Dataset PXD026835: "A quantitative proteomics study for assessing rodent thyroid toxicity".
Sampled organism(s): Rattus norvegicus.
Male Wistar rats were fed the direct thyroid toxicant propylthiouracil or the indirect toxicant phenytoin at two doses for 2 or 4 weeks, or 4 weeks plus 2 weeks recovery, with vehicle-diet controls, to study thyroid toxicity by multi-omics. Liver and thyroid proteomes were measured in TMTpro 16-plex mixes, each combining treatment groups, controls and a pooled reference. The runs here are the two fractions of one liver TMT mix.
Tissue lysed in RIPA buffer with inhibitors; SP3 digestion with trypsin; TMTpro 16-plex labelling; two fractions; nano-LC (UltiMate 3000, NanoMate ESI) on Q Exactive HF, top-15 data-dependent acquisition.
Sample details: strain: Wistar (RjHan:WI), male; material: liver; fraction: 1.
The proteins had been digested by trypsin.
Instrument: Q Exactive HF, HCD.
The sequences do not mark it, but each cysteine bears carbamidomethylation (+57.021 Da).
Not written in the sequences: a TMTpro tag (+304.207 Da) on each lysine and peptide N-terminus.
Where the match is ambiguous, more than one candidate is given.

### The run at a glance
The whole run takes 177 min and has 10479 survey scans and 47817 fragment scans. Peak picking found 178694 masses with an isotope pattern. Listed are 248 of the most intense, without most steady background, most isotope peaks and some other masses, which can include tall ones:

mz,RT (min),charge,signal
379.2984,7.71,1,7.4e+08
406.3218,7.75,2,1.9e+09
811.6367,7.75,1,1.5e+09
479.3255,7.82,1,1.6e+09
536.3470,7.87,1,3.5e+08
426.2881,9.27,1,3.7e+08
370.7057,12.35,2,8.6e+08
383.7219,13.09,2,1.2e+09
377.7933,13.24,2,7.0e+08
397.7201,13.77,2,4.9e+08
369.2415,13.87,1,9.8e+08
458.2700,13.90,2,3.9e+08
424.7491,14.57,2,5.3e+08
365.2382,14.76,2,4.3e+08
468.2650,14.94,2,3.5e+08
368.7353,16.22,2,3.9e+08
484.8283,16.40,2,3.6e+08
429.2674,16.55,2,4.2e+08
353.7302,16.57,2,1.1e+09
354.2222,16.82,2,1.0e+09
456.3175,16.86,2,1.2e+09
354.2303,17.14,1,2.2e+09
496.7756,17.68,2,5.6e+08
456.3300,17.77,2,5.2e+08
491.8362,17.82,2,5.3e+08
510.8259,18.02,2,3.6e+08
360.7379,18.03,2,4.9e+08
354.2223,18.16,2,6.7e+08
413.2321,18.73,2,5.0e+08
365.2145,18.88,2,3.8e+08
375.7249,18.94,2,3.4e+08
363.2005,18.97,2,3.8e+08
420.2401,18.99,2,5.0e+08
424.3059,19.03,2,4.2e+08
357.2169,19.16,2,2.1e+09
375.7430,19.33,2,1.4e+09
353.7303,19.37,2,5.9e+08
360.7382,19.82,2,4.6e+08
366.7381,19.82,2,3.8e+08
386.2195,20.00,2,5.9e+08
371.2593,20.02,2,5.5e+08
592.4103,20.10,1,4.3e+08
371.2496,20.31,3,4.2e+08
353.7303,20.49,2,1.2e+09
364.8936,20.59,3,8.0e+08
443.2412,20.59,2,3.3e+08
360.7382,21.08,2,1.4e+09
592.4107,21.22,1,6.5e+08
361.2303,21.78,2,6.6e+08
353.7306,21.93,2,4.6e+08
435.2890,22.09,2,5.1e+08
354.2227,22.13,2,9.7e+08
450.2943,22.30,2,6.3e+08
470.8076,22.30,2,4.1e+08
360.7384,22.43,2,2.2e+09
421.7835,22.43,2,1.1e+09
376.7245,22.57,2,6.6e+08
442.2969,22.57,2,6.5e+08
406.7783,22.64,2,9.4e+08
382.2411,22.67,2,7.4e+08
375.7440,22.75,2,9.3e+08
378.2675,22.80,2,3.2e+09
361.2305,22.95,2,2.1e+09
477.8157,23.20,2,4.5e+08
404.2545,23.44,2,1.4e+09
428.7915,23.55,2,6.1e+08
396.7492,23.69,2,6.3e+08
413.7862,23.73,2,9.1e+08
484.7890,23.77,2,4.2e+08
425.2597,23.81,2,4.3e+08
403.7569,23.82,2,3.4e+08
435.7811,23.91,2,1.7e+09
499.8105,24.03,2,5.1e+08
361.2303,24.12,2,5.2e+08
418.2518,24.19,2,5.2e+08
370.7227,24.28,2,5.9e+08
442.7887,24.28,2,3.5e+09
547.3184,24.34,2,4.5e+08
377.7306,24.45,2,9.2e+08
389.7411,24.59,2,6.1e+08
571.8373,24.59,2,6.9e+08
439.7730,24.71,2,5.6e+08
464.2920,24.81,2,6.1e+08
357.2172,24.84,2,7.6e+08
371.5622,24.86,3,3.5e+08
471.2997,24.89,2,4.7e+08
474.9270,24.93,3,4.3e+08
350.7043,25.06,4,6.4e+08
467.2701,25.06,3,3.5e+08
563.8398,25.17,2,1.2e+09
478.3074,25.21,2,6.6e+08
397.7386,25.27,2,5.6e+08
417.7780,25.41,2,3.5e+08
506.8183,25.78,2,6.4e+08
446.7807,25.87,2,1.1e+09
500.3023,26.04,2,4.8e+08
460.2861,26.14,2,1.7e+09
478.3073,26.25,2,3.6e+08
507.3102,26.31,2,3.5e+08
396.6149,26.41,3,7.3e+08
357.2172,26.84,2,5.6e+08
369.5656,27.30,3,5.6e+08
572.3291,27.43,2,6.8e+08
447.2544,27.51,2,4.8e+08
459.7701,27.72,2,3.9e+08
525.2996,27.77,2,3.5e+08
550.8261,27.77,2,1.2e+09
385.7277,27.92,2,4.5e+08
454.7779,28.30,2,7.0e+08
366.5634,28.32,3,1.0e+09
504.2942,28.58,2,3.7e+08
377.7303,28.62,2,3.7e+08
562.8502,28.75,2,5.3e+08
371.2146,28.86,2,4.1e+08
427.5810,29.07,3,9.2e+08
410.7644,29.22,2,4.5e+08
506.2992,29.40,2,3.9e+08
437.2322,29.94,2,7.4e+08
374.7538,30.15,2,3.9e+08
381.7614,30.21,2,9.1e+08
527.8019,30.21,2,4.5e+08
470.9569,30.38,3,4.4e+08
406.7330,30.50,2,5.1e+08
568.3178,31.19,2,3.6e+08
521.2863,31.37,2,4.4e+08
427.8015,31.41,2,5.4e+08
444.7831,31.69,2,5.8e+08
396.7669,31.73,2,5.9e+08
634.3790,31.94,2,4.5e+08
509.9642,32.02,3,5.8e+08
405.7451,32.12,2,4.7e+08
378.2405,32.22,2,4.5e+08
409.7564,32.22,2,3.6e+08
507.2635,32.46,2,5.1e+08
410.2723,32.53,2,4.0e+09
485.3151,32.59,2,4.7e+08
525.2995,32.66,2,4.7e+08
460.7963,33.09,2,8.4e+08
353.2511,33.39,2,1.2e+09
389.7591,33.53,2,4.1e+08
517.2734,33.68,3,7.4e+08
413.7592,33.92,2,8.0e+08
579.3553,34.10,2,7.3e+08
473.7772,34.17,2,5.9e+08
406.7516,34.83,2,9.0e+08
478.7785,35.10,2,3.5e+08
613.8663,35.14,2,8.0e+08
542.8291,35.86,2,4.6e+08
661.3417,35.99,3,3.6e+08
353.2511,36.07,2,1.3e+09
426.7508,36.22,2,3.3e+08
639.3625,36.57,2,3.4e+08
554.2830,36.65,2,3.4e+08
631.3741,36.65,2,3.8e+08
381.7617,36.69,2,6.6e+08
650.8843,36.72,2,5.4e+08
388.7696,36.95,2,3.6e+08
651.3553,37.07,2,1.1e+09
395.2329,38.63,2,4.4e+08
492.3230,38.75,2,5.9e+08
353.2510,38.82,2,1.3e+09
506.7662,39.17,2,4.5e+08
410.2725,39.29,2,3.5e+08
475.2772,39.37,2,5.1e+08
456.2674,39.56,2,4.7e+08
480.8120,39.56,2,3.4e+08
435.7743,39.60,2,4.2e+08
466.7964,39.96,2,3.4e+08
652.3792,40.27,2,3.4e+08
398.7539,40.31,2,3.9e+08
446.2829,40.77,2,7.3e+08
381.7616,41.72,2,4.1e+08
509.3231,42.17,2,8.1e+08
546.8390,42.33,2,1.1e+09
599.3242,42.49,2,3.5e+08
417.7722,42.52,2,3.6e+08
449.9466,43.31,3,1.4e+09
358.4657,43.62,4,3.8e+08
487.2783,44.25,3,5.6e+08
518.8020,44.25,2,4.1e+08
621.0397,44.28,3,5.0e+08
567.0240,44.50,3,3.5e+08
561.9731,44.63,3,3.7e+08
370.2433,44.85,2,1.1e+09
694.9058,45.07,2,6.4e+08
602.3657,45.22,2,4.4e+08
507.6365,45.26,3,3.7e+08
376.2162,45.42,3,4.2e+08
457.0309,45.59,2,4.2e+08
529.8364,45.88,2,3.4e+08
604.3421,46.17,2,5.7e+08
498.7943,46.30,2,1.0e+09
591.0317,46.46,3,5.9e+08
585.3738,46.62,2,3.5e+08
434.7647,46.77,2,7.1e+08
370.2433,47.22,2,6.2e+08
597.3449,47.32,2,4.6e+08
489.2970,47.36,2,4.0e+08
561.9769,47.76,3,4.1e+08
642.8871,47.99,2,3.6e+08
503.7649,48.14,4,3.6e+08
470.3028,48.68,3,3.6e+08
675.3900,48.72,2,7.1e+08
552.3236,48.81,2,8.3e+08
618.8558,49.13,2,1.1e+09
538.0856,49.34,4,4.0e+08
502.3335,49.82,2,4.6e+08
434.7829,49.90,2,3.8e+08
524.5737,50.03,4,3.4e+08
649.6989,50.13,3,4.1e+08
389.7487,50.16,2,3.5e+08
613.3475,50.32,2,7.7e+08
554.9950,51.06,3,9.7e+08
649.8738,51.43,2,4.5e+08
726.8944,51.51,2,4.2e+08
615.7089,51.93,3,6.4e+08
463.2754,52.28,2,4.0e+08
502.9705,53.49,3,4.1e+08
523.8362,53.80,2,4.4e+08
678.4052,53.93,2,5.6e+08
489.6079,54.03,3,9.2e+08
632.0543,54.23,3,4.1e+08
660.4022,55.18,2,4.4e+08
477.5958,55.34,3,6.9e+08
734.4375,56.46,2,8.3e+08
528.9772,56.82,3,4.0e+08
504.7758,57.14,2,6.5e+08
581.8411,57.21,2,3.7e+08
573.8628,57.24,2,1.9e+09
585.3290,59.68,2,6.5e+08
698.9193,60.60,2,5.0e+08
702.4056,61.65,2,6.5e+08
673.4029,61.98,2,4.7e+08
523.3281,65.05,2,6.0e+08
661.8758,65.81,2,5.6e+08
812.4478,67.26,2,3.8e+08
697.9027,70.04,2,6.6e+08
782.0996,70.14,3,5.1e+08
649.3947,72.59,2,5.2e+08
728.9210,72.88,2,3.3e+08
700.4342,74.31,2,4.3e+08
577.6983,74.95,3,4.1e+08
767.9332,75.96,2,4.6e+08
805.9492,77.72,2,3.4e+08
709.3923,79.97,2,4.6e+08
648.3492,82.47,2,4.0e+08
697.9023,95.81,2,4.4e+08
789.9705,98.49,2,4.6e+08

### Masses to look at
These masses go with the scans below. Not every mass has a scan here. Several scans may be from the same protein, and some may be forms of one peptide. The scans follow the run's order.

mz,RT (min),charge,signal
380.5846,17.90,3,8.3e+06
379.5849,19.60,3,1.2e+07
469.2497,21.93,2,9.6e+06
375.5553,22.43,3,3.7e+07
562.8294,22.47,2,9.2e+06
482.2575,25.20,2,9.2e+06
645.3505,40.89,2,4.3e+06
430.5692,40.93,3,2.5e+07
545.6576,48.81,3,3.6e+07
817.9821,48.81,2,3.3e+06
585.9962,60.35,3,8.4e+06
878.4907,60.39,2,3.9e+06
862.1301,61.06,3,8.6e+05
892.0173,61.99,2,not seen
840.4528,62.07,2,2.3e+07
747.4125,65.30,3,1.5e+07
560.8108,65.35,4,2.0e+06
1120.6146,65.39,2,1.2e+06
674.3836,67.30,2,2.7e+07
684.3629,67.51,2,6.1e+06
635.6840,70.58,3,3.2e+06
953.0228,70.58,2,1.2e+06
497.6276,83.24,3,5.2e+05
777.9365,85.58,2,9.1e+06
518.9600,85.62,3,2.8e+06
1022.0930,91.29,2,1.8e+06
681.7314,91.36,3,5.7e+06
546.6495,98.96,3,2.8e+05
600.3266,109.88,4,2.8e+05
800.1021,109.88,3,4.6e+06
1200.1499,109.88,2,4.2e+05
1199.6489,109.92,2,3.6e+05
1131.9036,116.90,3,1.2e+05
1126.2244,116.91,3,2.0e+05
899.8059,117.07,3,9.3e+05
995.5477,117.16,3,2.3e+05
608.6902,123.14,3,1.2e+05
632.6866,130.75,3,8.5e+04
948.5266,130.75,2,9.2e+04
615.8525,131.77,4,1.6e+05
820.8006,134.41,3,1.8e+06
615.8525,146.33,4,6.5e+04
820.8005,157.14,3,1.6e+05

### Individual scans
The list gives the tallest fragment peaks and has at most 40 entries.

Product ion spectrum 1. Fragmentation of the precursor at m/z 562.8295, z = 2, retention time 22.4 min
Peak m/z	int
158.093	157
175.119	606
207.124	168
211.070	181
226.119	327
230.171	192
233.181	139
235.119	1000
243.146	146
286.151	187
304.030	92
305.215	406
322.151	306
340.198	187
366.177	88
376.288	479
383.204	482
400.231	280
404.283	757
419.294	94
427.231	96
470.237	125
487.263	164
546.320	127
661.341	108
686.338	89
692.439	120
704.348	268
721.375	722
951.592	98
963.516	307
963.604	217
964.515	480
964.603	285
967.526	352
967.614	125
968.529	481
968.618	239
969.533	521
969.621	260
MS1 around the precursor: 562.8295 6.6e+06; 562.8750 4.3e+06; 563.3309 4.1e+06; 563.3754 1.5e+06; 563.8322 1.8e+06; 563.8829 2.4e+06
Assignments: 175.119: y1 +R; 400.231: y3 +PQ; 487.263: y4 +S; 721.375: y6 +PH; 404.283: b1 +V; 158.093: y1-NH3; 286.151: y2-NH3; 383.204: y3-NH3; 470.237: y4-NH3; 704.348: y6-NH3; 376.288: a1; 322.151: internal PHS; 305.215: intact tag
Best match: VPHSPQR
Confidence: very high

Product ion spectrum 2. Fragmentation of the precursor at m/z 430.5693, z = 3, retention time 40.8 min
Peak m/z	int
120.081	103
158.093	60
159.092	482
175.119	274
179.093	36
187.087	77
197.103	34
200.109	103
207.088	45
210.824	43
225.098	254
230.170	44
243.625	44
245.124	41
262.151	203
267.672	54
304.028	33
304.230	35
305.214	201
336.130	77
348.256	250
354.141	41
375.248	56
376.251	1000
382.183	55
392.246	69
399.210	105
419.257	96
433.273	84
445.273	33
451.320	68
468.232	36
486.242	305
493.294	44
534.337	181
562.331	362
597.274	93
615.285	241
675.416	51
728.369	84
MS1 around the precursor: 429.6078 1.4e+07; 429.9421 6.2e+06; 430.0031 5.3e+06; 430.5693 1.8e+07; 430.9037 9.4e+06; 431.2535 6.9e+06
Assignments: 175.119: y1 +R; 262.151: y2 +S; 399.210: y3 +H; 200.109: y3²⁺; 486.242: y4 +S; 243.625: y4²⁺; 615.285: y5 +E; 728.369: y6 +L; 376.251: b1 +A; 562.331: b2 +W; 675.416: b3 +L; 158.093: y1-NH3; 245.124: y2-NH3; 382.183: y3-NH3; 468.232: y4-H2O; 597.274: y5-H2O; 348.256: a1; 534.337: a2; 197.103: internal SH-CO; 207.088: internal SH-H2O; 225.098: internal SH; 336.130: internal ESH-H2O; 354.141: internal ESH; 159.092: W immonium; 305.214: intact tag
Best match: AWLESHSR
Confidence: very high

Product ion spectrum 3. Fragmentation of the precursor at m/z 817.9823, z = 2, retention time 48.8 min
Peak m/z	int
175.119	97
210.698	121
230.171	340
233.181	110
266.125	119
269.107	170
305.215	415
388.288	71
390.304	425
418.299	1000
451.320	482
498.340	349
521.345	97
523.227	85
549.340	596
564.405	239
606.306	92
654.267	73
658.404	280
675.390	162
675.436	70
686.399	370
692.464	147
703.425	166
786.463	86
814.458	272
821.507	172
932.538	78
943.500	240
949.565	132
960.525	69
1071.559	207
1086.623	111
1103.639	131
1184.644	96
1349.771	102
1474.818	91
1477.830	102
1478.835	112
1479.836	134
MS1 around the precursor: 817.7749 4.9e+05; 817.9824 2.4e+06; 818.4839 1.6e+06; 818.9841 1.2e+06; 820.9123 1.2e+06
Assignments: 451.320: y1 +K; 564.405: y2 +L; 692.464: y3 +Q; 821.507: y4 +E; 949.565: y5 +Q; 1086.623: y6 +H; 418.299: b1 +L; 549.340: b2 +M; 686.399: b3 +H; 814.458: b4 +Q; 943.500: b5 +E; 1071.559: b6 +Q; 1184.644: b7 +L; 675.436: y3-NH3; 932.538: y5-NH3; 390.304: a1; 521.345: a2; 658.404: a3; 786.463: a4; 266.125: internal HQ; 269.107: internal MH; 523.227: internal HQEQ; 305.215: intact tag
Best match: LMHQEQLK
Confidence: very high

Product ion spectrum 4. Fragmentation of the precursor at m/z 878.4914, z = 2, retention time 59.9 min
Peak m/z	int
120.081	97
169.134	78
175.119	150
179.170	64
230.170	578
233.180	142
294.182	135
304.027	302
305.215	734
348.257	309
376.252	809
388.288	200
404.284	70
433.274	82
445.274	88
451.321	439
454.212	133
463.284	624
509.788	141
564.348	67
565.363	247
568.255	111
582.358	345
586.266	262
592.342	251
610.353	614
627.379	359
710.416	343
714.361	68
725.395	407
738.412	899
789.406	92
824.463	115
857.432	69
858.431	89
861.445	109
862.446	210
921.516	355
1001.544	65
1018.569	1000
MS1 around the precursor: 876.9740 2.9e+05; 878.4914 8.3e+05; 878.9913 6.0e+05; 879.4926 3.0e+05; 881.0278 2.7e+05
Assignments: 451.321: y1 +K; 565.363: y2 +N; 725.395: y3 +C; 824.463: y4 +V; 921.516: y5 +P; 1018.569: y6 +P; 509.788: y6²⁺; 376.252: b1 +A; 463.284: b2 +S; 610.353: b3 +F; 738.412: b4 +Q; 1001.544: y6-NH3; 445.274: b2-H2O; 592.342: b3-H2O; 348.257: a1; 582.358: a3; 710.416: a4; 294.182: internal PPV; 454.212: internal PPVC; 568.255: internal PPVCN; 120.081: F immonium; 305.215: intact tag
Best match: ASFQPPVCNK
Confidence: very high

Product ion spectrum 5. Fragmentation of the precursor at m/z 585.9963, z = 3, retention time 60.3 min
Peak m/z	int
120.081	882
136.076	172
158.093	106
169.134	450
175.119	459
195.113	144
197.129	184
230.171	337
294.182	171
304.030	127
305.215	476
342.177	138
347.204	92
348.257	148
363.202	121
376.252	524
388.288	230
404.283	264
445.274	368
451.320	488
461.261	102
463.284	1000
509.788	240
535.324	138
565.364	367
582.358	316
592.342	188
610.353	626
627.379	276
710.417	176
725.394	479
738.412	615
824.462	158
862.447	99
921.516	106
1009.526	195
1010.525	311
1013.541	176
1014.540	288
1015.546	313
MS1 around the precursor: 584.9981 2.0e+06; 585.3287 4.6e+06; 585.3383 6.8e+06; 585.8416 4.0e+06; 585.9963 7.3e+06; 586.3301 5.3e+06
The same neutral mass as scan 4, at another charge and at about the same time. Shared peaks include scan 4's b3, b4, y1, y2, y3, y4, y5 and y6²⁺.
Assignments: 451.320: y1 +K; 565.364: y2 +N; 725.394: y3 +C; 363.202: y3²⁺; 824.462: y4 +V; 921.516: y5 +P; 461.261: y5²⁺; 509.788: y6²⁺ +P; 376.252: b1 +A; 463.284: b2 +S; 610.353: b3 +F; 738.412: b4 +Q; 445.274: b2-H2O; 592.342: b3-H2O; 348.257: a1; 582.358: a3; 710.417: a4; 169.134: internal PV-CO; 195.113: internal PP; 197.129: internal PV; 294.182: internal PPV; 120.081: F immonium; 305.215: intact tag
Best match: ASFQPPVCNK
Confidence: very high

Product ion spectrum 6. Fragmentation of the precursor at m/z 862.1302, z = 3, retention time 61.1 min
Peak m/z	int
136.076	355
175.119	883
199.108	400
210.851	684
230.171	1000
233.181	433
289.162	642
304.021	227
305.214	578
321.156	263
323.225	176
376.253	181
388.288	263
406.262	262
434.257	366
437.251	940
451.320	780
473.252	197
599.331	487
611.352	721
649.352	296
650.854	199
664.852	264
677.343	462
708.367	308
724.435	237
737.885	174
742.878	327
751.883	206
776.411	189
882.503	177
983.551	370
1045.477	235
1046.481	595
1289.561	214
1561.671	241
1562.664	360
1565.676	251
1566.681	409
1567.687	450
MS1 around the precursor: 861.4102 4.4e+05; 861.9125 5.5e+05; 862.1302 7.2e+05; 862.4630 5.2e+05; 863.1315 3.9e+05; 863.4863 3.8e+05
Assignments: 451.320: y1 +K; 611.352: y2 +C; 724.435: y3 +L; 882.503: y5 +GT; 983.551: y6 +T; 599.331: b5²⁺; 664.852: b6²⁺ +M; 708.367: b7²⁺ +S; 751.883: b8²⁺ +S; 742.878: b8-H2O²⁺; 305.214: intact tag
Best match: KGNCEMSSVTGTLCK
Confidence: very high

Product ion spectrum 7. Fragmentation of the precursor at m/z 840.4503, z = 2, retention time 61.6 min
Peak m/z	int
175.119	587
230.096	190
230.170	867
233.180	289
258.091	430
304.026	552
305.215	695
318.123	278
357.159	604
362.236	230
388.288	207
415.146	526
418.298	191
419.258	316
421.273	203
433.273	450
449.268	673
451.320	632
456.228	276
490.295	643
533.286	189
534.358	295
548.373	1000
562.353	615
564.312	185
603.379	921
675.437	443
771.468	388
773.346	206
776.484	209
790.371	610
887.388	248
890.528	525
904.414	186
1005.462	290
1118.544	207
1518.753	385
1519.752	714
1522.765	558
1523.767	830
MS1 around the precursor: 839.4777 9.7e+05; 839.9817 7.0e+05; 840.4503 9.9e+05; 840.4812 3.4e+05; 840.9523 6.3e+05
Assignments: 175.119: y1 +R; 533.286: y4 +VVC; 790.371: y6 +PC; 904.414: y7 +N; 1005.462: y8 +T; 1118.544: y9 +I; 362.236: b1 +G; 449.268: b2 +S; 562.353: b3 +I; 675.437: b4 +I; 776.484: b5 +T; 890.528: b6 +N; 318.123: y2-NH3; 773.346: y6-NH3; 887.388: y7-NH3; 421.273: a2; 534.358: a3; 357.159: internal PCV; 456.228: internal PCVV; 305.215: intact tag
Best match: GSIITNPCVVCR
Confidence: very high

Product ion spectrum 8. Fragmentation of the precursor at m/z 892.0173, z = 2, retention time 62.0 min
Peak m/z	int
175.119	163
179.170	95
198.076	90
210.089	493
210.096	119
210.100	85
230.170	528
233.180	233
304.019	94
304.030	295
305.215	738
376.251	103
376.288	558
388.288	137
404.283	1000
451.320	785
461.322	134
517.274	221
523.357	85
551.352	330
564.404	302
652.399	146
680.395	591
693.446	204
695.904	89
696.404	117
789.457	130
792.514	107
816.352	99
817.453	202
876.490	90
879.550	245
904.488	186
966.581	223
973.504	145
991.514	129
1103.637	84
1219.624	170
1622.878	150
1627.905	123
Assignments: 451.320: y1 +K; 564.404: y2 +L; 693.446: y3 +E; 792.514: y4 +V; 879.550: y5 +S; 966.581: y6 +S; 1103.637: y7 +H; 404.283: b1 +V; 551.352: b2 +F; 680.395: b3 +E; 817.453: b4 +H; 904.488: b5 +S; 991.514: b6 +S; 1219.624: b8 +VE; 973.504: b6-H2O; 376.288: a1; 523.357: a2; 652.399: a3; 789.457: a4; 876.490: a5; 305.215: intact tag
Best match: VFEHSSVELK
Confidence: very high

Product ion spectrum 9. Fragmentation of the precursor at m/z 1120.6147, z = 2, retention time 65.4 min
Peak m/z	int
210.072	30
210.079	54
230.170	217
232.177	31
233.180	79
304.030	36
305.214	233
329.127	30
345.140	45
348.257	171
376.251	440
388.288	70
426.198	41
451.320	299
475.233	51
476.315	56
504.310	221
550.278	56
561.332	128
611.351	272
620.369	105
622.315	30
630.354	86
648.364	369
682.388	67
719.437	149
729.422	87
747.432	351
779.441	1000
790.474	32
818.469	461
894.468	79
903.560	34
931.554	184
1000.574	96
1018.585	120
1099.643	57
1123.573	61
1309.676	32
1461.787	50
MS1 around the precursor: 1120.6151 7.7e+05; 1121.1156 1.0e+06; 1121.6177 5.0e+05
Assignments: 451.320: y1 +K; 611.351: y2 +C; 682.388: y3 +A; 779.441: y4 +P; 894.468: y5 +D; 1123.573: y7 +TQ; 1309.676: y9 +SV; 376.251: b1 +A; 504.310: b2 +Q; 561.332: b3 +G; 648.364: b4 +S; 747.432: b5 +V; 818.469: b6 +A; 931.554: b7 +L; 1018.585: b8 +S; 1461.787: b12; 630.354: b4-H2O; 729.422: b5-H2O; 1000.574: b8-H2O; 1099.643: b9-H2O; 348.257: a1; 476.315: a2; 620.369: a4; 719.437: a5; 790.474: a6; 903.560: a7; 329.127: internal PAC; 345.140: internal TQD; 305.214: intact tag
Best match: AQGSVALSVTQDPACK
Confidence: very high

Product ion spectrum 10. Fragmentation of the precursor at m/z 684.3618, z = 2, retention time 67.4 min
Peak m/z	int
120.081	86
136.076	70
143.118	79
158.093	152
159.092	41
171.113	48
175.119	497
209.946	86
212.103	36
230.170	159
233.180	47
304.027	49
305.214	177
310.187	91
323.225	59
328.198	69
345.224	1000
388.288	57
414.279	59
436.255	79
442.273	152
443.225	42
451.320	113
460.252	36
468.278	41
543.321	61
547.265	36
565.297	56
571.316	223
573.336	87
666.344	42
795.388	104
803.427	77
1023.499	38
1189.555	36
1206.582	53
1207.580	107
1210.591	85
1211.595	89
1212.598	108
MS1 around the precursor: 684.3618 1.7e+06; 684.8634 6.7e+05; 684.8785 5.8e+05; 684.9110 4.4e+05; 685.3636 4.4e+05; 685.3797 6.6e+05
Assignments: 175.119: y1 +R; 345.224: y3 +GL; 460.252: y4 +D; 573.336: y5 +L; 803.427: y7 +TE; 436.255: b1 +M; 565.297: b2 +E; 666.344: b3 +T; 795.388: b4 +E; 1023.499: b6 +LD; 158.093: y1-NH3; 328.198: y3-NH3; 443.225: y4-NH3; 143.118: internal GL-CO; 171.113: internal GL; 305.214: intact tag
Best match: METELDGLR
Confidence: very high

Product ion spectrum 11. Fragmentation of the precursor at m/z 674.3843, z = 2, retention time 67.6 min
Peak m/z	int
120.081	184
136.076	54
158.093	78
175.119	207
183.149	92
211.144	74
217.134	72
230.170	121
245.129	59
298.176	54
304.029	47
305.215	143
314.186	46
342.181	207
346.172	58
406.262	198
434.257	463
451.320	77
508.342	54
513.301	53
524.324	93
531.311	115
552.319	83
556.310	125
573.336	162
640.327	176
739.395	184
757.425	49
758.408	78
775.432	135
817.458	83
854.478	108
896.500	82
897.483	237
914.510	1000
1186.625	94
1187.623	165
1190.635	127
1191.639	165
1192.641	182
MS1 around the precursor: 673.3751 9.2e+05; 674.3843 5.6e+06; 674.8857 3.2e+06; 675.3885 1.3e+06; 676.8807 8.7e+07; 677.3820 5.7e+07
Assignments: 175.119: y1 +R; 573.336: y5; 817.458: y7 +PF; 914.510: y8 +P; 434.257: b1 +E; 531.311: b2 +P; 775.432: b4 +PF; 158.093: y1-NH3; 346.172: y3-NH3; 556.310: y5-NH3; 896.500: y8-H2O; 897.483: y8-NH3; 513.301: b2-H2O; 757.425: b4-H2O; 854.478: b5-H2O; 406.262: a1; 183.149: internal PL-CO; 211.144: internal PL; 217.134: internal PF-CO; 245.129: internal PF; 298.176: internal PLS; 342.181: internal PPF; 552.319: internal PPFPL; 120.081: F immonium; 305.215: intact tag
Best match: EPPFPLSTR
Confidence: very high

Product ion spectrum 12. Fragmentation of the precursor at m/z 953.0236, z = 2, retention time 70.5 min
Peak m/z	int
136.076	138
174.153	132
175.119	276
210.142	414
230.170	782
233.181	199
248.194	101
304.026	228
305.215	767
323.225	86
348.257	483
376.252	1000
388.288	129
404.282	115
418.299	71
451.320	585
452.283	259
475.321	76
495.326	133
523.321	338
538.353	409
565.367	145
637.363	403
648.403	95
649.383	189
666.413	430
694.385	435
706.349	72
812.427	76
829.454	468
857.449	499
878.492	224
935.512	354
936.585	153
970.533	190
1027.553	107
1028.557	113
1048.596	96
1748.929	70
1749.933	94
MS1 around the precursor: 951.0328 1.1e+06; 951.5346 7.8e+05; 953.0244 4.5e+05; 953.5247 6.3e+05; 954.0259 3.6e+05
Assignments: 451.320: y1 +K; 538.353: y2 +S; 666.413: y3 +Q; 878.492: y5 +PD; 935.512: y6 +G; 1048.596: y7 +L; 376.252: b1 +A; 523.321: b2 +F; 637.363: b3 +N; 694.385: b4 +G; 857.449: b5 +Y; 970.533: b6 +L; 1027.553: b7 +G; 648.403: y3-H2O; 649.383: y3-NH3; 348.257: a1; 495.326: a2; 829.454: a5; 136.076: Y immonium; 305.215: intact tag; 1028.557: b7 13C
Best match: AFNGYLGPDQSK
Confidence: very high

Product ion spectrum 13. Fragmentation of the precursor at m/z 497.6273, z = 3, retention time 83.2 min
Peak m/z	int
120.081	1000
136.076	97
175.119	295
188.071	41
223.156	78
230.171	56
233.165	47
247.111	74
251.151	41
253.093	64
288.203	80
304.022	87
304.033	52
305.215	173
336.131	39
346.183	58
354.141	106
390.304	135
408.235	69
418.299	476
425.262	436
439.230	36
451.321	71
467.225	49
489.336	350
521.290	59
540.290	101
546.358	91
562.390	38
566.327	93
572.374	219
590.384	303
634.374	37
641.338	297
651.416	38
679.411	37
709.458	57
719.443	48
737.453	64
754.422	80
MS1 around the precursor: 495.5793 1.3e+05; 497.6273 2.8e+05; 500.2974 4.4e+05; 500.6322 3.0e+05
Assignments: 175.119: y1 +R; 288.203: y2 +I; 425.262: y3 +H; 540.290: y4 +D; 641.338: y5 +T; 754.422: y6 +I; 418.299: b1 +I; 489.336: b2 +A; 590.384: b3 +T; 737.453: b4 +F; 408.235: y3-NH3; 572.374: b3-H2O; 719.443: b4-H2O; 390.304: a1; 562.390: a3; 709.458: a4; 223.156: internal HI-CO; 251.151: internal HI; 253.093: internal DH; 336.131: internal TDH-H2O; 354.141: internal TDH; 467.225: internal ITDH; 120.081: F immonium; 305.215: intact tag
Best match: IATFITDHIR
Confidence: very high

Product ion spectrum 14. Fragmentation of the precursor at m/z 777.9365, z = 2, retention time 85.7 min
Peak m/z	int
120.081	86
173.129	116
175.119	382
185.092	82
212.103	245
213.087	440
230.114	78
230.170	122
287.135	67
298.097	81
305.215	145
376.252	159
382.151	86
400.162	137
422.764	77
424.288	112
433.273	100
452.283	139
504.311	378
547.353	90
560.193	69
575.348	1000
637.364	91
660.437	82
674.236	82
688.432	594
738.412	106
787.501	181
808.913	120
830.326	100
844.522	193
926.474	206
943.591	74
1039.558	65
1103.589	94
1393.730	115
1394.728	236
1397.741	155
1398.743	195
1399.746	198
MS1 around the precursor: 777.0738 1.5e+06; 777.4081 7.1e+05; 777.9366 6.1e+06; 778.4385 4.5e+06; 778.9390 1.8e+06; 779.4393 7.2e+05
Assignments: 175.119: y1 +R; 1103.589: y10; 452.283: b1 +F; 637.364: b3 +AN; 738.412: b4 +T; 926.474: b6 +MG; 1039.558: b7 +L; 287.135: y2-NH3; 424.288: a1; 120.081: F immonium; 305.215: intact tag
Best match: FANTMGLVIER
Confidence: very high

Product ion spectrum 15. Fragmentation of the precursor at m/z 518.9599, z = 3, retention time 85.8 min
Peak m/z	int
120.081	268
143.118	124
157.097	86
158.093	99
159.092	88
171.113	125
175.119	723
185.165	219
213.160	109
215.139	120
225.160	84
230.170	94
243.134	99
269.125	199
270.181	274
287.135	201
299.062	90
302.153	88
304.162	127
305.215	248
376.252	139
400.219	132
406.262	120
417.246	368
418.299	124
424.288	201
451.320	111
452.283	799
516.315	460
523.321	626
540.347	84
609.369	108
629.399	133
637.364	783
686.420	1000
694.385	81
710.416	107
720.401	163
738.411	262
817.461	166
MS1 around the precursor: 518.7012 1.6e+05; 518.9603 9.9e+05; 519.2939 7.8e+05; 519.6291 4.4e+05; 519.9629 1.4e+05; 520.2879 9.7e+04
The same neutral mass as scan 14, in a different charge state and at about the same time. Recurring here: scan 14's b1, b3, b4 and y1.
Assignments: 175.119: y1 +R; 304.162: y2 +E; 417.246: y3 +I; 516.315: y4 +V; 629.399: y5 +L; 686.420: y6 +G; 817.461: y7 +M; 452.283: b1 +F; 523.321: b2 +A; 637.364: b3 +N; 738.411: b4 +T; 158.093: y1-NH3; 287.135: y2-NH3; 400.219: y3-NH3; 720.401: b4-H2O; 424.288: a1; 609.369: a3; 710.416: a4; 143.118: internal GL-CO; 171.113: internal GL; 185.165: internal LV-CO; 213.160: internal LV; 215.139: internal IE-CO; 243.134: internal IE; 270.181: internal GLV; 302.153: internal MGL; 120.081: F immonium; 305.215: intact tag
Best match: FANTMGLVIER
Confidence: very high

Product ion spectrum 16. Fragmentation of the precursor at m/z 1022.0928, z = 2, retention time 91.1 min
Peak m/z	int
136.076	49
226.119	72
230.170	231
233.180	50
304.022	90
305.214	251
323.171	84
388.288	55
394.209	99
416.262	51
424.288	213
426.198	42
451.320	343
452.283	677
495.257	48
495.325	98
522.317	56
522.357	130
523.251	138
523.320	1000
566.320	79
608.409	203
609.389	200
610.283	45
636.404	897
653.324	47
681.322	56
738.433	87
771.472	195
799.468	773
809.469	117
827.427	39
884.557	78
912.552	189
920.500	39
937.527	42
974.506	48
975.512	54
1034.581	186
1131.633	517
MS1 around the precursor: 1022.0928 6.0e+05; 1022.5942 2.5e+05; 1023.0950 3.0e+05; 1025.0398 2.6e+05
Assignments: 451.320: y1 +K; 522.357: y2 +A; 609.389: y3 +S; 738.433: y4 +E; 809.469: y5 +A; 937.527: y6 +Q; 1034.581: y7 +P; 1131.633: y8 +P; 566.320: y8²⁺; 452.283: b1 +F; 523.320: b2 +A; 636.404: b3 +I; 799.468: b4 +Y; 912.552: b5 +L; 920.500: y6-NH3; 424.288: a1; 495.325: a2; 608.409: a3; 771.472: a4; 884.557: a5; 226.119: internal PQ; 323.171: internal PPQ; 394.209: internal PPQA; 426.198: internal PQAE; 523.251: internal PPQAE; 610.283: internal PPQAES; 136.076: Y immonium; 305.214: intact tag
Best match: FAIYLPPQAESAK
Confidence: very high

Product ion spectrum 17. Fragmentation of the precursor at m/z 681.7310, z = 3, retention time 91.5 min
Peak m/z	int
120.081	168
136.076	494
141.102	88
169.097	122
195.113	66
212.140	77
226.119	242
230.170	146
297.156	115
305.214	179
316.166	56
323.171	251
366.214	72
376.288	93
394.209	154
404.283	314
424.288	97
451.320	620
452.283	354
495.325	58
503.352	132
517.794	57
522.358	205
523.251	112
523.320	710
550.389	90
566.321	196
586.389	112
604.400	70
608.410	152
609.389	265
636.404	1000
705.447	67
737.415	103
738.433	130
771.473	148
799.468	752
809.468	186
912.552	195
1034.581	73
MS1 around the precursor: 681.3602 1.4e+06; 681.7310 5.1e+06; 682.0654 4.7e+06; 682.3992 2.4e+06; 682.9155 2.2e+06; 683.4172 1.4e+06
Same neutral mass as scan 16, at another charge and at about the same time. Shared peaks include that scan's b5, y1, y2, y3, y4, y5, y7 and y8²⁺.
Assignments: 451.320: y1 +K; 522.358: y2 +A; 609.389: y3 +S; 738.433: y4 +E; 809.468: y5 +A; 1034.581: y7 +PQ; 517.794: y7²⁺; 566.321: y8²⁺ +P; 452.283: b1 +F; 523.320: b2 +A; 636.404: b3 +I; 799.468: b4 +Y; 912.552: b5 +L; 424.288: a1; 495.325: a2; 608.410: a3; 771.473: a4; 195.113: internal PP; 226.119: internal PQ; 297.156: internal PQA; 323.171: internal PPQ; 394.209: internal PPQA; 523.251: internal PPQAE; 120.081: F immonium; 136.076: Y immonium; 305.214: intact tag
Best match: FAIYLPPQAESAK
Confidence: very high

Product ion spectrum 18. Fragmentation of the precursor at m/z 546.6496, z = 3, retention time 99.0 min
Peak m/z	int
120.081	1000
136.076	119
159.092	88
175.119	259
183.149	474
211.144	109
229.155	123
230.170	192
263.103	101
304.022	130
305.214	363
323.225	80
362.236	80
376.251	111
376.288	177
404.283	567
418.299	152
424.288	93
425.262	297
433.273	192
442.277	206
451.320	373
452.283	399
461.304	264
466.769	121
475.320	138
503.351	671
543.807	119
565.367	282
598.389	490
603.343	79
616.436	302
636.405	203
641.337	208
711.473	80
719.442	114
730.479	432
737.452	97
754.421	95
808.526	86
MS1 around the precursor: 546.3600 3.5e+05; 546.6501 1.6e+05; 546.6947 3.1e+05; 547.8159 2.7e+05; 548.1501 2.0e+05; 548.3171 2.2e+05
Against scan 13, this peptide measures about 147.07 Da heavier. The peaks in common include scan 13's y1, y3, y5 and y6. Moved by the same mass: scan 13's b1 to 565.367 (b2 here), b2 to 636.405 (b3 here), b3 to 737.452 (b4 here).
Assignments: 175.119: y1 +R; 425.262: y3 +HI; 641.337: y5 +TD; 754.421: y6 +I; 452.283: b1 +F; 565.367: b2 +I; 636.405: b3 +A; 737.452: b4 +T; 719.442: b4-H2O; 424.288: a1; 120.081: F immonium; 305.214: intact tag
Best match: FIATFITDHIR
Confidence: very high

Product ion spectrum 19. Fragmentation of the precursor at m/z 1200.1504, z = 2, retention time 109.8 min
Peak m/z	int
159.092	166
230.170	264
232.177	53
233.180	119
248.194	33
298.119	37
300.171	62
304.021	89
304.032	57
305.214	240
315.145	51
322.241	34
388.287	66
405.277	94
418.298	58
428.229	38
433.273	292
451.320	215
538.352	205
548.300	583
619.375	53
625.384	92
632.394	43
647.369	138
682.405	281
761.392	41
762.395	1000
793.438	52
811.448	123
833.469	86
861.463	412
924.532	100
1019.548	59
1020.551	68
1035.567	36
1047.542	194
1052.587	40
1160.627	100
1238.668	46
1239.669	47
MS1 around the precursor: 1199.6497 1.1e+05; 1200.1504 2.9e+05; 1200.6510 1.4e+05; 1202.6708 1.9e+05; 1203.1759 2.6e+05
Assignments: 451.320: y1 +K; 538.352: y2 +S; 625.384: y3 +S; 682.405: y4 +G; 811.448: y5 +E; 924.532: y6 +L; 1052.587: y7 +Q; 1238.668: y8 +W; 433.273: b1 +Q; 548.300: b2 +D; 647.369: b3 +V; 762.395: b4 +D; 861.463: b5 +V; 1047.542: b6 +W; 1160.627: b7 +L; 793.438: y5-H2O; 1035.567: y7-NH3; 405.277: a1; 619.375: a3; 833.469: a5; 1019.548: a6; 300.171: internal WL; 315.145: internal WQ; 428.229: internal LWQ; 159.092: W immonium; 305.214: intact tag; 1020.551: a6 13C; 1239.669: y8 13C
Best match: QDVDVWLWQLEGSSK isolated at M+1
Confidence: very high

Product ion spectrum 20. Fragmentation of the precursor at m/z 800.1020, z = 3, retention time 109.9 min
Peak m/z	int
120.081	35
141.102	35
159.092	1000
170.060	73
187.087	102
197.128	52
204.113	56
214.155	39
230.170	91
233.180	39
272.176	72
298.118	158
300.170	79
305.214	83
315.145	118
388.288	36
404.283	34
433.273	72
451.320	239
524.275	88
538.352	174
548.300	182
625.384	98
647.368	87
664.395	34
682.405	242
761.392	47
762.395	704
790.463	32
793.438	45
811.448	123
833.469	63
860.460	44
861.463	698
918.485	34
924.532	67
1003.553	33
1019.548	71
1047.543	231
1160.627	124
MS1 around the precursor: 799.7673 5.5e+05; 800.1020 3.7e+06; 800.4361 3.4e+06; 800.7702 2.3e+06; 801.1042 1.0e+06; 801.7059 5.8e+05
Assignments: 451.320: y1 +K; 538.352: y2 +S; 625.384: y3 +S; 682.405: y4 +G; 811.448: y5 +E; 924.532: y6 +L; 433.273: b1 +Q; 548.300: b2 +D; 647.368: b3 +V; 762.395: b4 +D; 861.463: b5 +V; 1047.543: b6 +W; 1160.627: b7 +L; 664.395: y4-H2O; 793.438: y5-H2O; 833.469: a5; 1019.548: a6; 272.176: internal WL-CO; 300.170: internal WL; 315.145: internal WQ; 159.092: W immonium; 305.214: intact tag
Best match: QDVDVWLWQLEGSSK
Confidence: very high

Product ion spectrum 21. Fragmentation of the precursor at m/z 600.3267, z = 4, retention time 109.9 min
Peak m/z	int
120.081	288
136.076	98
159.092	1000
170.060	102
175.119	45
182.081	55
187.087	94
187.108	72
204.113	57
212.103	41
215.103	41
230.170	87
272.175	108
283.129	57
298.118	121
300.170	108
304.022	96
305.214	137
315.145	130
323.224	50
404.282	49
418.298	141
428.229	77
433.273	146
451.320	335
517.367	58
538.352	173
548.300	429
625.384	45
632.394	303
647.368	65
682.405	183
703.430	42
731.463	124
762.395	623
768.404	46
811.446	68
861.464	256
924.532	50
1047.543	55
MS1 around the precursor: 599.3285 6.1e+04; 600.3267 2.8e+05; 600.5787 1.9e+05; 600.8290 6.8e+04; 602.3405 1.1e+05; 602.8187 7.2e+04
Same neutral mass as scan 20, at another charge and at about the same time. Shared peaks include scan 20's b5, b6, y1, y2, y3, y4, y5 and y6.
Assignments: 451.320: y1 +K; 538.352: y2 +S; 625.384: y3 +S; 682.405: y4 +G; 811.446: y5 +E; 924.532: y6 +L; 433.273: b1 +Q; 548.300: b2 +D; 647.368: b3 +V; 762.395: b4 +D; 861.464: b5 +V; 1047.543: b6 +W; 187.108: internal DV-CO; 215.103: internal DV; 272.175: internal WL-CO; 300.170: internal WL; 315.145: internal WQ; 428.229: internal LWQ; 159.092: W immonium; 305.214: intact tag
Best match: QDVDVWLWQLEGSSK
Confidence: very high

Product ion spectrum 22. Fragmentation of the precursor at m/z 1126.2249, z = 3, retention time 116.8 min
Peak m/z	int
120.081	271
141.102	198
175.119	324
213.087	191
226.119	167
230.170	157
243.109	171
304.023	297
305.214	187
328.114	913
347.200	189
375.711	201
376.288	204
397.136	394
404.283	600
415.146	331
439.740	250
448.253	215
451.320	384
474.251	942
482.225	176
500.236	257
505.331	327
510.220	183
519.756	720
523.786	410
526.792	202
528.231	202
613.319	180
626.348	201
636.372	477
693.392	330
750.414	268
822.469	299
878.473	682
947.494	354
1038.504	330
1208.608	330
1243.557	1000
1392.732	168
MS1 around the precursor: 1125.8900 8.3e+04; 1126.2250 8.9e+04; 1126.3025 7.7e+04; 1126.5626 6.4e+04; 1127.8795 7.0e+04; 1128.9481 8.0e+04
Assignments: 175.119: y1 +R; 1243.557: y10; 404.283: b1 +V; 505.331: b2 +T; 636.372: b3 +M; 693.392: b4 +G; 750.414: b5 +G; 878.473: b6 +Q; 1038.504: b7 +C; 1208.608: b9 +VA; 1392.732: b11 +LA; 376.288: a1; 226.119: internal PAG; 243.109: internal GGQ; 328.114: internal PDD; 415.146: internal PDDS; 528.231: internal PDDSL; 120.081: F immonium; 305.214: intact tag
Best match: VTMGGQCVALAPDDSLLVPAGFSYMWER isolated at M+2
Confidence: high

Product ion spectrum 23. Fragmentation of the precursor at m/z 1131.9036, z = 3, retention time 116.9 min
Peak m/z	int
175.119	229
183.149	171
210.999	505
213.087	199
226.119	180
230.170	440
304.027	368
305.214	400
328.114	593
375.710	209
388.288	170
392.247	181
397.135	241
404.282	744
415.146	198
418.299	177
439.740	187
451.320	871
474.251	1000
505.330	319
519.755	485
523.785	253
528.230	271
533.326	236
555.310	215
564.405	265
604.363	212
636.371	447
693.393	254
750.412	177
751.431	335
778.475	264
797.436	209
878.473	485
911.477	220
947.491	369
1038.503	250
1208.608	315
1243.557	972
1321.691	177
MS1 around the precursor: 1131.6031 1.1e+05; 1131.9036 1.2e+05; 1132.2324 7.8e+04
Assignments: 175.119: y1 +R; 404.282: b1 +V; 505.330: b2 +T; 636.371: b3 +M; 693.393: b4 +G; 750.412: b5 +G; 878.473: b6 +Q; 1038.503: b7 +C; 1208.608: b9 +VA; 1321.691: b10 +L; 226.119: internal PAG; 328.114: internal PDD; 415.146: internal PDDS; 528.230: internal PDDSL; 305.214: intact tag
Best match: VTMGGQCVALAPDDSLLVPAGFSYM(+15.99)WER isolated at M+3
Confidence: moderate
Not ruled out: VTMGGQCVALAP(+15.99)DDSLLVPAGFSYMWER isolated at M+3, very low
The fragments leave the site open.

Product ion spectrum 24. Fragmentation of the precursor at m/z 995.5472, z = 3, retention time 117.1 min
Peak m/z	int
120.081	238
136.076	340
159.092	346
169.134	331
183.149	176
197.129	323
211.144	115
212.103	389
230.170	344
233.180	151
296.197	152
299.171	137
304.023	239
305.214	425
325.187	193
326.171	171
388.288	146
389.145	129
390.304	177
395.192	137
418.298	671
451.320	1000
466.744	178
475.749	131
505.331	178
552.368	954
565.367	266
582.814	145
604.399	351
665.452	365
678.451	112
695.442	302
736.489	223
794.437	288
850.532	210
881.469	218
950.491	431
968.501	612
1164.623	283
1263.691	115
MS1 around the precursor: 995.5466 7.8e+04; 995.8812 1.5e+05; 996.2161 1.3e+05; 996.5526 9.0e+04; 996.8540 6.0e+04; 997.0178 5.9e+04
Assignments: 451.320: y1 +K; 552.368: y2 +T; 665.452: y3 +I; 736.489: y4 +A; 850.532: y5 +N; 418.298: b1 +L; 565.367: b2 +F; 794.437: b4 +ND; 881.469: b5 +S; 968.501: b6 +S; 1164.623: b8 +PV; 1263.691: b9 +V; 950.491: b6-H2O; 390.304: a1; 169.134: internal PV-CO; 197.129: internal PV; 296.197: internal PVV; 299.171: internal ALN; 389.145: internal SWD; 120.081: F immonium; 159.092: W immonium; 305.214: intact tag
Best match: LFNDSSPVVLGESWDALNAITK
Confidence: very high

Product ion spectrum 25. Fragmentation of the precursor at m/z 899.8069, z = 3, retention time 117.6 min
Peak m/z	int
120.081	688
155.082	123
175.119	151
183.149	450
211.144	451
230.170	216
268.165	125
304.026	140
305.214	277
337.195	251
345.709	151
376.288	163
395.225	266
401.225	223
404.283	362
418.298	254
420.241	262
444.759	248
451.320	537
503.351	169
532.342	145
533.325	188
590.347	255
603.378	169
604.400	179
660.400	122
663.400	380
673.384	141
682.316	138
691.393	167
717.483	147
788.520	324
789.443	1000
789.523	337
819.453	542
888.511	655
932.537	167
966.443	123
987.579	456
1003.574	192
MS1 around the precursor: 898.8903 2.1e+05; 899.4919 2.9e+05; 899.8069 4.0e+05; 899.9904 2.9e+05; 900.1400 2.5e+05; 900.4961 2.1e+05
Assignments: 175.119: y1 +R; 682.316: y5; 966.443: y7 +FH; 420.241: b1 +D; 533.325: b2 +L; 590.347: b3 +G; 691.393: b4 +T; 819.453: b5 +Q; 932.537: b6 +L; 1003.574: b7 +A; 673.384: b4-H2O; 663.400: a4; 120.081: F immonium; 305.214: intact tag
Best match: DLGTQLAPIIQEFFHSEQYR isolated at M+1
Confidence: very high

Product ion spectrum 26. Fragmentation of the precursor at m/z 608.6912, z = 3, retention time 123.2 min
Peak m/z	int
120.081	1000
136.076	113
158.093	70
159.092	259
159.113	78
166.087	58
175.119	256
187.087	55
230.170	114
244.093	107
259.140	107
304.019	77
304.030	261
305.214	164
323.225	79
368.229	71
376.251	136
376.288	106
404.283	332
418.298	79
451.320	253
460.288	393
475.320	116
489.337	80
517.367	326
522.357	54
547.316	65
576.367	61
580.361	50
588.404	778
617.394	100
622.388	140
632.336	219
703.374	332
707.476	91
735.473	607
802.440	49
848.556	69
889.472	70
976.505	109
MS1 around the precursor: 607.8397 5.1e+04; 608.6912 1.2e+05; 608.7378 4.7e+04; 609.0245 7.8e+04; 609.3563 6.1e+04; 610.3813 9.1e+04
Assignments: 175.119: y1 +R; 460.288: y4 +ALT; 632.336: y6 +GD; 703.374: y7 +A; 802.440: y8 +V; 889.472: y9 +S; 976.505: y10 +S; 404.283: b1 +V; 517.367: b2 +L; 588.404: b3 +A; 735.473: b4 +F; 848.556: b5 +L; 158.093: y1-NH3; 259.140: y2-NH3; 376.288: a1; 707.476: a4; 244.093: internal AGD; 120.081: F immonium; 305.214: intact tag
Best match: VLAFLSSVAGDALTR
Confidence: very high

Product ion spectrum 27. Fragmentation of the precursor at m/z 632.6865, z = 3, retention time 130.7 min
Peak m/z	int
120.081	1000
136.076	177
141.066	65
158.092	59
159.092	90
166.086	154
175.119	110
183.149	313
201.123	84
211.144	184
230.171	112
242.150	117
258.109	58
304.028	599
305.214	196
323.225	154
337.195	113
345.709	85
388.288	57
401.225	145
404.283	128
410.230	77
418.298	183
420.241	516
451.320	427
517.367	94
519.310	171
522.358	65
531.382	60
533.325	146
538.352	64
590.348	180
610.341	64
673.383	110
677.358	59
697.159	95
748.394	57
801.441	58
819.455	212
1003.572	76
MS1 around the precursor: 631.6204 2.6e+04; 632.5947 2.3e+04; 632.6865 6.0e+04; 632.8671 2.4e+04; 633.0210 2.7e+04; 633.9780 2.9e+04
Assignments: 166.086: y1 +F; 420.241: b1 +D; 533.325: b2 +L; 590.348: b3 +G; 819.455: b5 +TQ; 1003.572: b7 +LA; 673.383: b4-H2O; 801.441: b5-H2O; 120.081: F immonium; 305.214: intact tag
Best match: DLGTQLAPIIQEFF
Confidence: high

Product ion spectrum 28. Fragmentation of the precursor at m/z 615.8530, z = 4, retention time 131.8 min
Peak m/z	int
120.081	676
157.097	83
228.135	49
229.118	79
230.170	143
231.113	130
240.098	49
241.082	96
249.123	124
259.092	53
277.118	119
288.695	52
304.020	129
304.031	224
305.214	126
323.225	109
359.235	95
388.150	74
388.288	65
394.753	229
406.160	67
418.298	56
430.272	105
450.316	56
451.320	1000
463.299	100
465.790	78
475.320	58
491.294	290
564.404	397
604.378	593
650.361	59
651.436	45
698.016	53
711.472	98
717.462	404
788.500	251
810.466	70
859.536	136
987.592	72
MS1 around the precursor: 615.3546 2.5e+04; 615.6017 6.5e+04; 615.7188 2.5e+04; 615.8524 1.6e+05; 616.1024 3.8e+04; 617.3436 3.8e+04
Assignments: 451.320: y1 +K; 564.404: y2 +L; 711.472: y3 +F; 491.294: b1 +W; 604.378: b2 +L; 463.299: a1; 157.097: internal VG; 120.081: F immonium; 305.214: intact tag
Best match: WLRVACVFPCVGFLK
Confidence: high
Likely interfering peptide: WLLAAAGVEFEEQFLK, charge 4, m/z 615.60; its peaks: 717.462: b3; 788.500: b4; 859.536: b5; 987.592: b7

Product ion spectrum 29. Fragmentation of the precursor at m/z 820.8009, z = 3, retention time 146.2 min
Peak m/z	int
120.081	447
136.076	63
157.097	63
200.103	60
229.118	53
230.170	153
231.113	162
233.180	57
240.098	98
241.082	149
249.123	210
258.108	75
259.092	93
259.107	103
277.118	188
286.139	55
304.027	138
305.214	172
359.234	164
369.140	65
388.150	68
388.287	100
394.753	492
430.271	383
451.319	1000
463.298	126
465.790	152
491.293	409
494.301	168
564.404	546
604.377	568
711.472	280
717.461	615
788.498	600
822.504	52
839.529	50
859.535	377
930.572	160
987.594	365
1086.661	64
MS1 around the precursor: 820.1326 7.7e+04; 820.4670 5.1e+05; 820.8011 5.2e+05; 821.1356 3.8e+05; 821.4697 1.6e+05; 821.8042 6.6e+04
The same neutral mass as scan 28, at another charge, but 14 min later. Shared peaks include scan 28's b1, b2, y1, y2 and y3.
Assignments: 451.319: y1 +K; 564.404: y2 +L; 711.472: y3 +F; 491.293: b1 +W; 604.377: b2 +L; 463.298: a1; 157.097: internal VG; 120.081: F immonium; 305.214: intact tag
Best match: WLRVACVFPCVGFLK
Confidence: high
Likely interfering peptide: WLLAAAGVEFEEQFLK, charge 3, m/z 820.47; its peaks: 717.461: b3; 788.498: b4; 839.529: y4; 859.535: b5; 930.572: b6; 987.594: b7; 1086.661: b8

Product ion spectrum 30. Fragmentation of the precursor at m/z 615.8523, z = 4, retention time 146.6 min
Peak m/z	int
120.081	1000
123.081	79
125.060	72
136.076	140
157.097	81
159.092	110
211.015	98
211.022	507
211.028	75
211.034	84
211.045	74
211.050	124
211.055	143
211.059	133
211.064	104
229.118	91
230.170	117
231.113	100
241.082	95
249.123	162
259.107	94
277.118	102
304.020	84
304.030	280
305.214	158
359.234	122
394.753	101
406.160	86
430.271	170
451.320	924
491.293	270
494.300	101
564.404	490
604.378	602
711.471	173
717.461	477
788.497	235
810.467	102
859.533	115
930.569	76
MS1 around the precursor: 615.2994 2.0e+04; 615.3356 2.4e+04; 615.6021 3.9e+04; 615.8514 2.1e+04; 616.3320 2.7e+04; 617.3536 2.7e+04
Assignments: 451.320: y1 +K; 564.404: y2 +L; 711.471: y3 +F; 491.293: b1 +W; 604.378: b2 +L; 717.461: b3 +L; 788.497: b4 +A; 859.533: b5 +A; 930.569: b6 +A; 157.097: internal GV; 229.118: internal VE; 249.123: internal EF-CO; 259.107: internal EF-H2O; 277.118: internal EF; 406.160: internal EFE; 120.081: F immonium; 159.092: W immonium; 305.214: intact tag
Best match: WLLAAAGVEFEEQFLK isolated at M+1
Confidence: high
Not ruled out: WLRVACVFPCVGFLK, very low
The evidence is split between these peptides.

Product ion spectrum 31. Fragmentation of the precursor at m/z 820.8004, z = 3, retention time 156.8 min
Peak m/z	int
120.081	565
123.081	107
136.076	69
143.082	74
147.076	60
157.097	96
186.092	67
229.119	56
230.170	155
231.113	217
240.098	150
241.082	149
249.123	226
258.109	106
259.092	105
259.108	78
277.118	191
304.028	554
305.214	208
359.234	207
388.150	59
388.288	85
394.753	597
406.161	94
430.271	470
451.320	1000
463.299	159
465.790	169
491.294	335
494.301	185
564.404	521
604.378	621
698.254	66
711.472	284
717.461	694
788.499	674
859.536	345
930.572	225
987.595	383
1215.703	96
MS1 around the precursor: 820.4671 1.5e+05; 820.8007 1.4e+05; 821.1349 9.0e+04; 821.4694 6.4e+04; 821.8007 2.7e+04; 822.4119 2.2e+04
Same precursor as scan 29, but 11 min later. Shared peaks include that scan's b1, b2, y1, y2 and y3.
Assignments: 451.320: y1 +K; 564.404: y2 +L; 711.472: y3 +F; 491.294: b1 +W; 604.378: b2 +L; 463.299: a1; 157.097: internal VG; 120.081: F immonium; 305.214: intact tag
Best match: WLRVACVFPCVGFLK
Confidence: high
Likely interfering peptide: WLLAAAGVEFEEQFLK, charge 3, m/z 820.47; its peaks: 717.461: b3; 788.499: b4; 859.536: b5; 930.572: b6; 987.595: b7; 1215.703: b9

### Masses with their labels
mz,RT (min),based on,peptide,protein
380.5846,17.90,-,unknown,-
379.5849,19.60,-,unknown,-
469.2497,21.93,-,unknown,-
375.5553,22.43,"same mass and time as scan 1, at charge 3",VPHSPQR,Haao
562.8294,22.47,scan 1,VPHSPQR,Haao
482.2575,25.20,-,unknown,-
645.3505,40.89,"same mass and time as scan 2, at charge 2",AWLESHSR,Haao
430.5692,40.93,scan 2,AWLESHSR,Haao
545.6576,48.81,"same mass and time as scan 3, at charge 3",LMHQEQLK,a variant or close relative of Haao
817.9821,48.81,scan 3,LMHQEQLK,a variant or close relative of Haao
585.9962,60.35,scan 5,ASFQPPVCNK,Haao
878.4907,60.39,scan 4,ASFQPPVCNK,Haao
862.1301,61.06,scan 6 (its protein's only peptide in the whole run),KGNCEMSSVTGTLCK,Cd302 (rests on one peptide)
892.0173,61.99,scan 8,VFEHSSVELK,Esd
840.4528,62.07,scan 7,GSIITNPCVVCR,Dnaja3
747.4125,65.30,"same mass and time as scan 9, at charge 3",AQGSVALSVTQDPACK,Haao
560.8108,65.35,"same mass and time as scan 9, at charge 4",AQGSVALSVTQDPACK,Haao
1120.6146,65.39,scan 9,AQGSVALSVTQDPACK,Haao
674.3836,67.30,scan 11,EPPFPLSTR,Haao
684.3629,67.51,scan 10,METELDGLR,Haao
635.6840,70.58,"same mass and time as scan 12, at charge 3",AFNGYLGPDQSK,Esd
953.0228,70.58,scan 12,AFNGYLGPDQSK,Esd
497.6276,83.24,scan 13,IATFITDHIR,Esd
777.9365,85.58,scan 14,FANTMGLVIER,Haao
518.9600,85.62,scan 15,FANTMGLVIER,Haao
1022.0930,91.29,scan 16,FAIYLPPQAESAK,Esd
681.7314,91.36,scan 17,FAIYLPPQAESAK,Esd
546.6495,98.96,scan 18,FIATFITDHIR,Esd
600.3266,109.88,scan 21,QDVDVWLWQLEGSSK,Haao
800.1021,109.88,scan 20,QDVDVWLWQLEGSSK,Haao
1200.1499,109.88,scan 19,QDVDVWLWQLEGSSK isolated at M+1,Haao
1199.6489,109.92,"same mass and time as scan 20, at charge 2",QDVDVWLWQLEGSSK,Haao
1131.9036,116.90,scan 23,VTMGGQCVALAPDDSLLVPAGFSYM(+15.99)WER isolated at M+3 (site uncertain),Haao
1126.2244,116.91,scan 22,VTMGGQCVALAPDDSLLVPAGFSYMWER isolated at M+2,Haao
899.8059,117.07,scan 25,DLGTQLAPIIQEFFHSEQYR isolated at M+1,Haao
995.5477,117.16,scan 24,LFNDSSPVVLGESWDALNAITK,Gcn1
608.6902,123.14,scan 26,VLAFLSSVAGDALTR,Gcn1
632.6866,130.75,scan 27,DLGTQLAPIIQEFF,Haao
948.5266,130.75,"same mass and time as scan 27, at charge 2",DLGTQLAPIIQEFF,Haao
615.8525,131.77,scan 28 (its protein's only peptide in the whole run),WLRVACVFPCVGFLK,RCG38770 (A6KA12) (rests on one peptide)
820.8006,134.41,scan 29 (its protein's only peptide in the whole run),WLRVACVFPCVGFLK,RCG38770 (A6KA12) (rests on one peptide)
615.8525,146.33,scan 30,WLLAAAGVEFEEQFLK isolated at M+1,Gsta3
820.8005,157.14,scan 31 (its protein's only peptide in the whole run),WLRVACVFPCVGFLK,RCG38770 (A6KA12) (rests on one peptide)

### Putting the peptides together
- Scans 1, 2, 3, 4, 5, 9, 10, 11, 14, 15, 19, 20, 21, 22, 23, 25 and 27: 12 peptides of 3-hydroxyanthranilate 3,4-dioxygenase (Haao, P46953) or of its close relatives.
- Scans 8, 12, 13, 16, 17 and 18: 5 peptides of S-formylglutathione hydrolase (Esd, B0BNE5). These scans cover residues 18-27, 32-44, 187-198 and 264-274 of its 282 residues.
- Scans 24 and 26: 2 peptides of Stalled ribosome sensor GCN1 (Gcn1, F1LRI5). These scans cover residues 2093-2107 and 2200-2221 of its 2671 residues.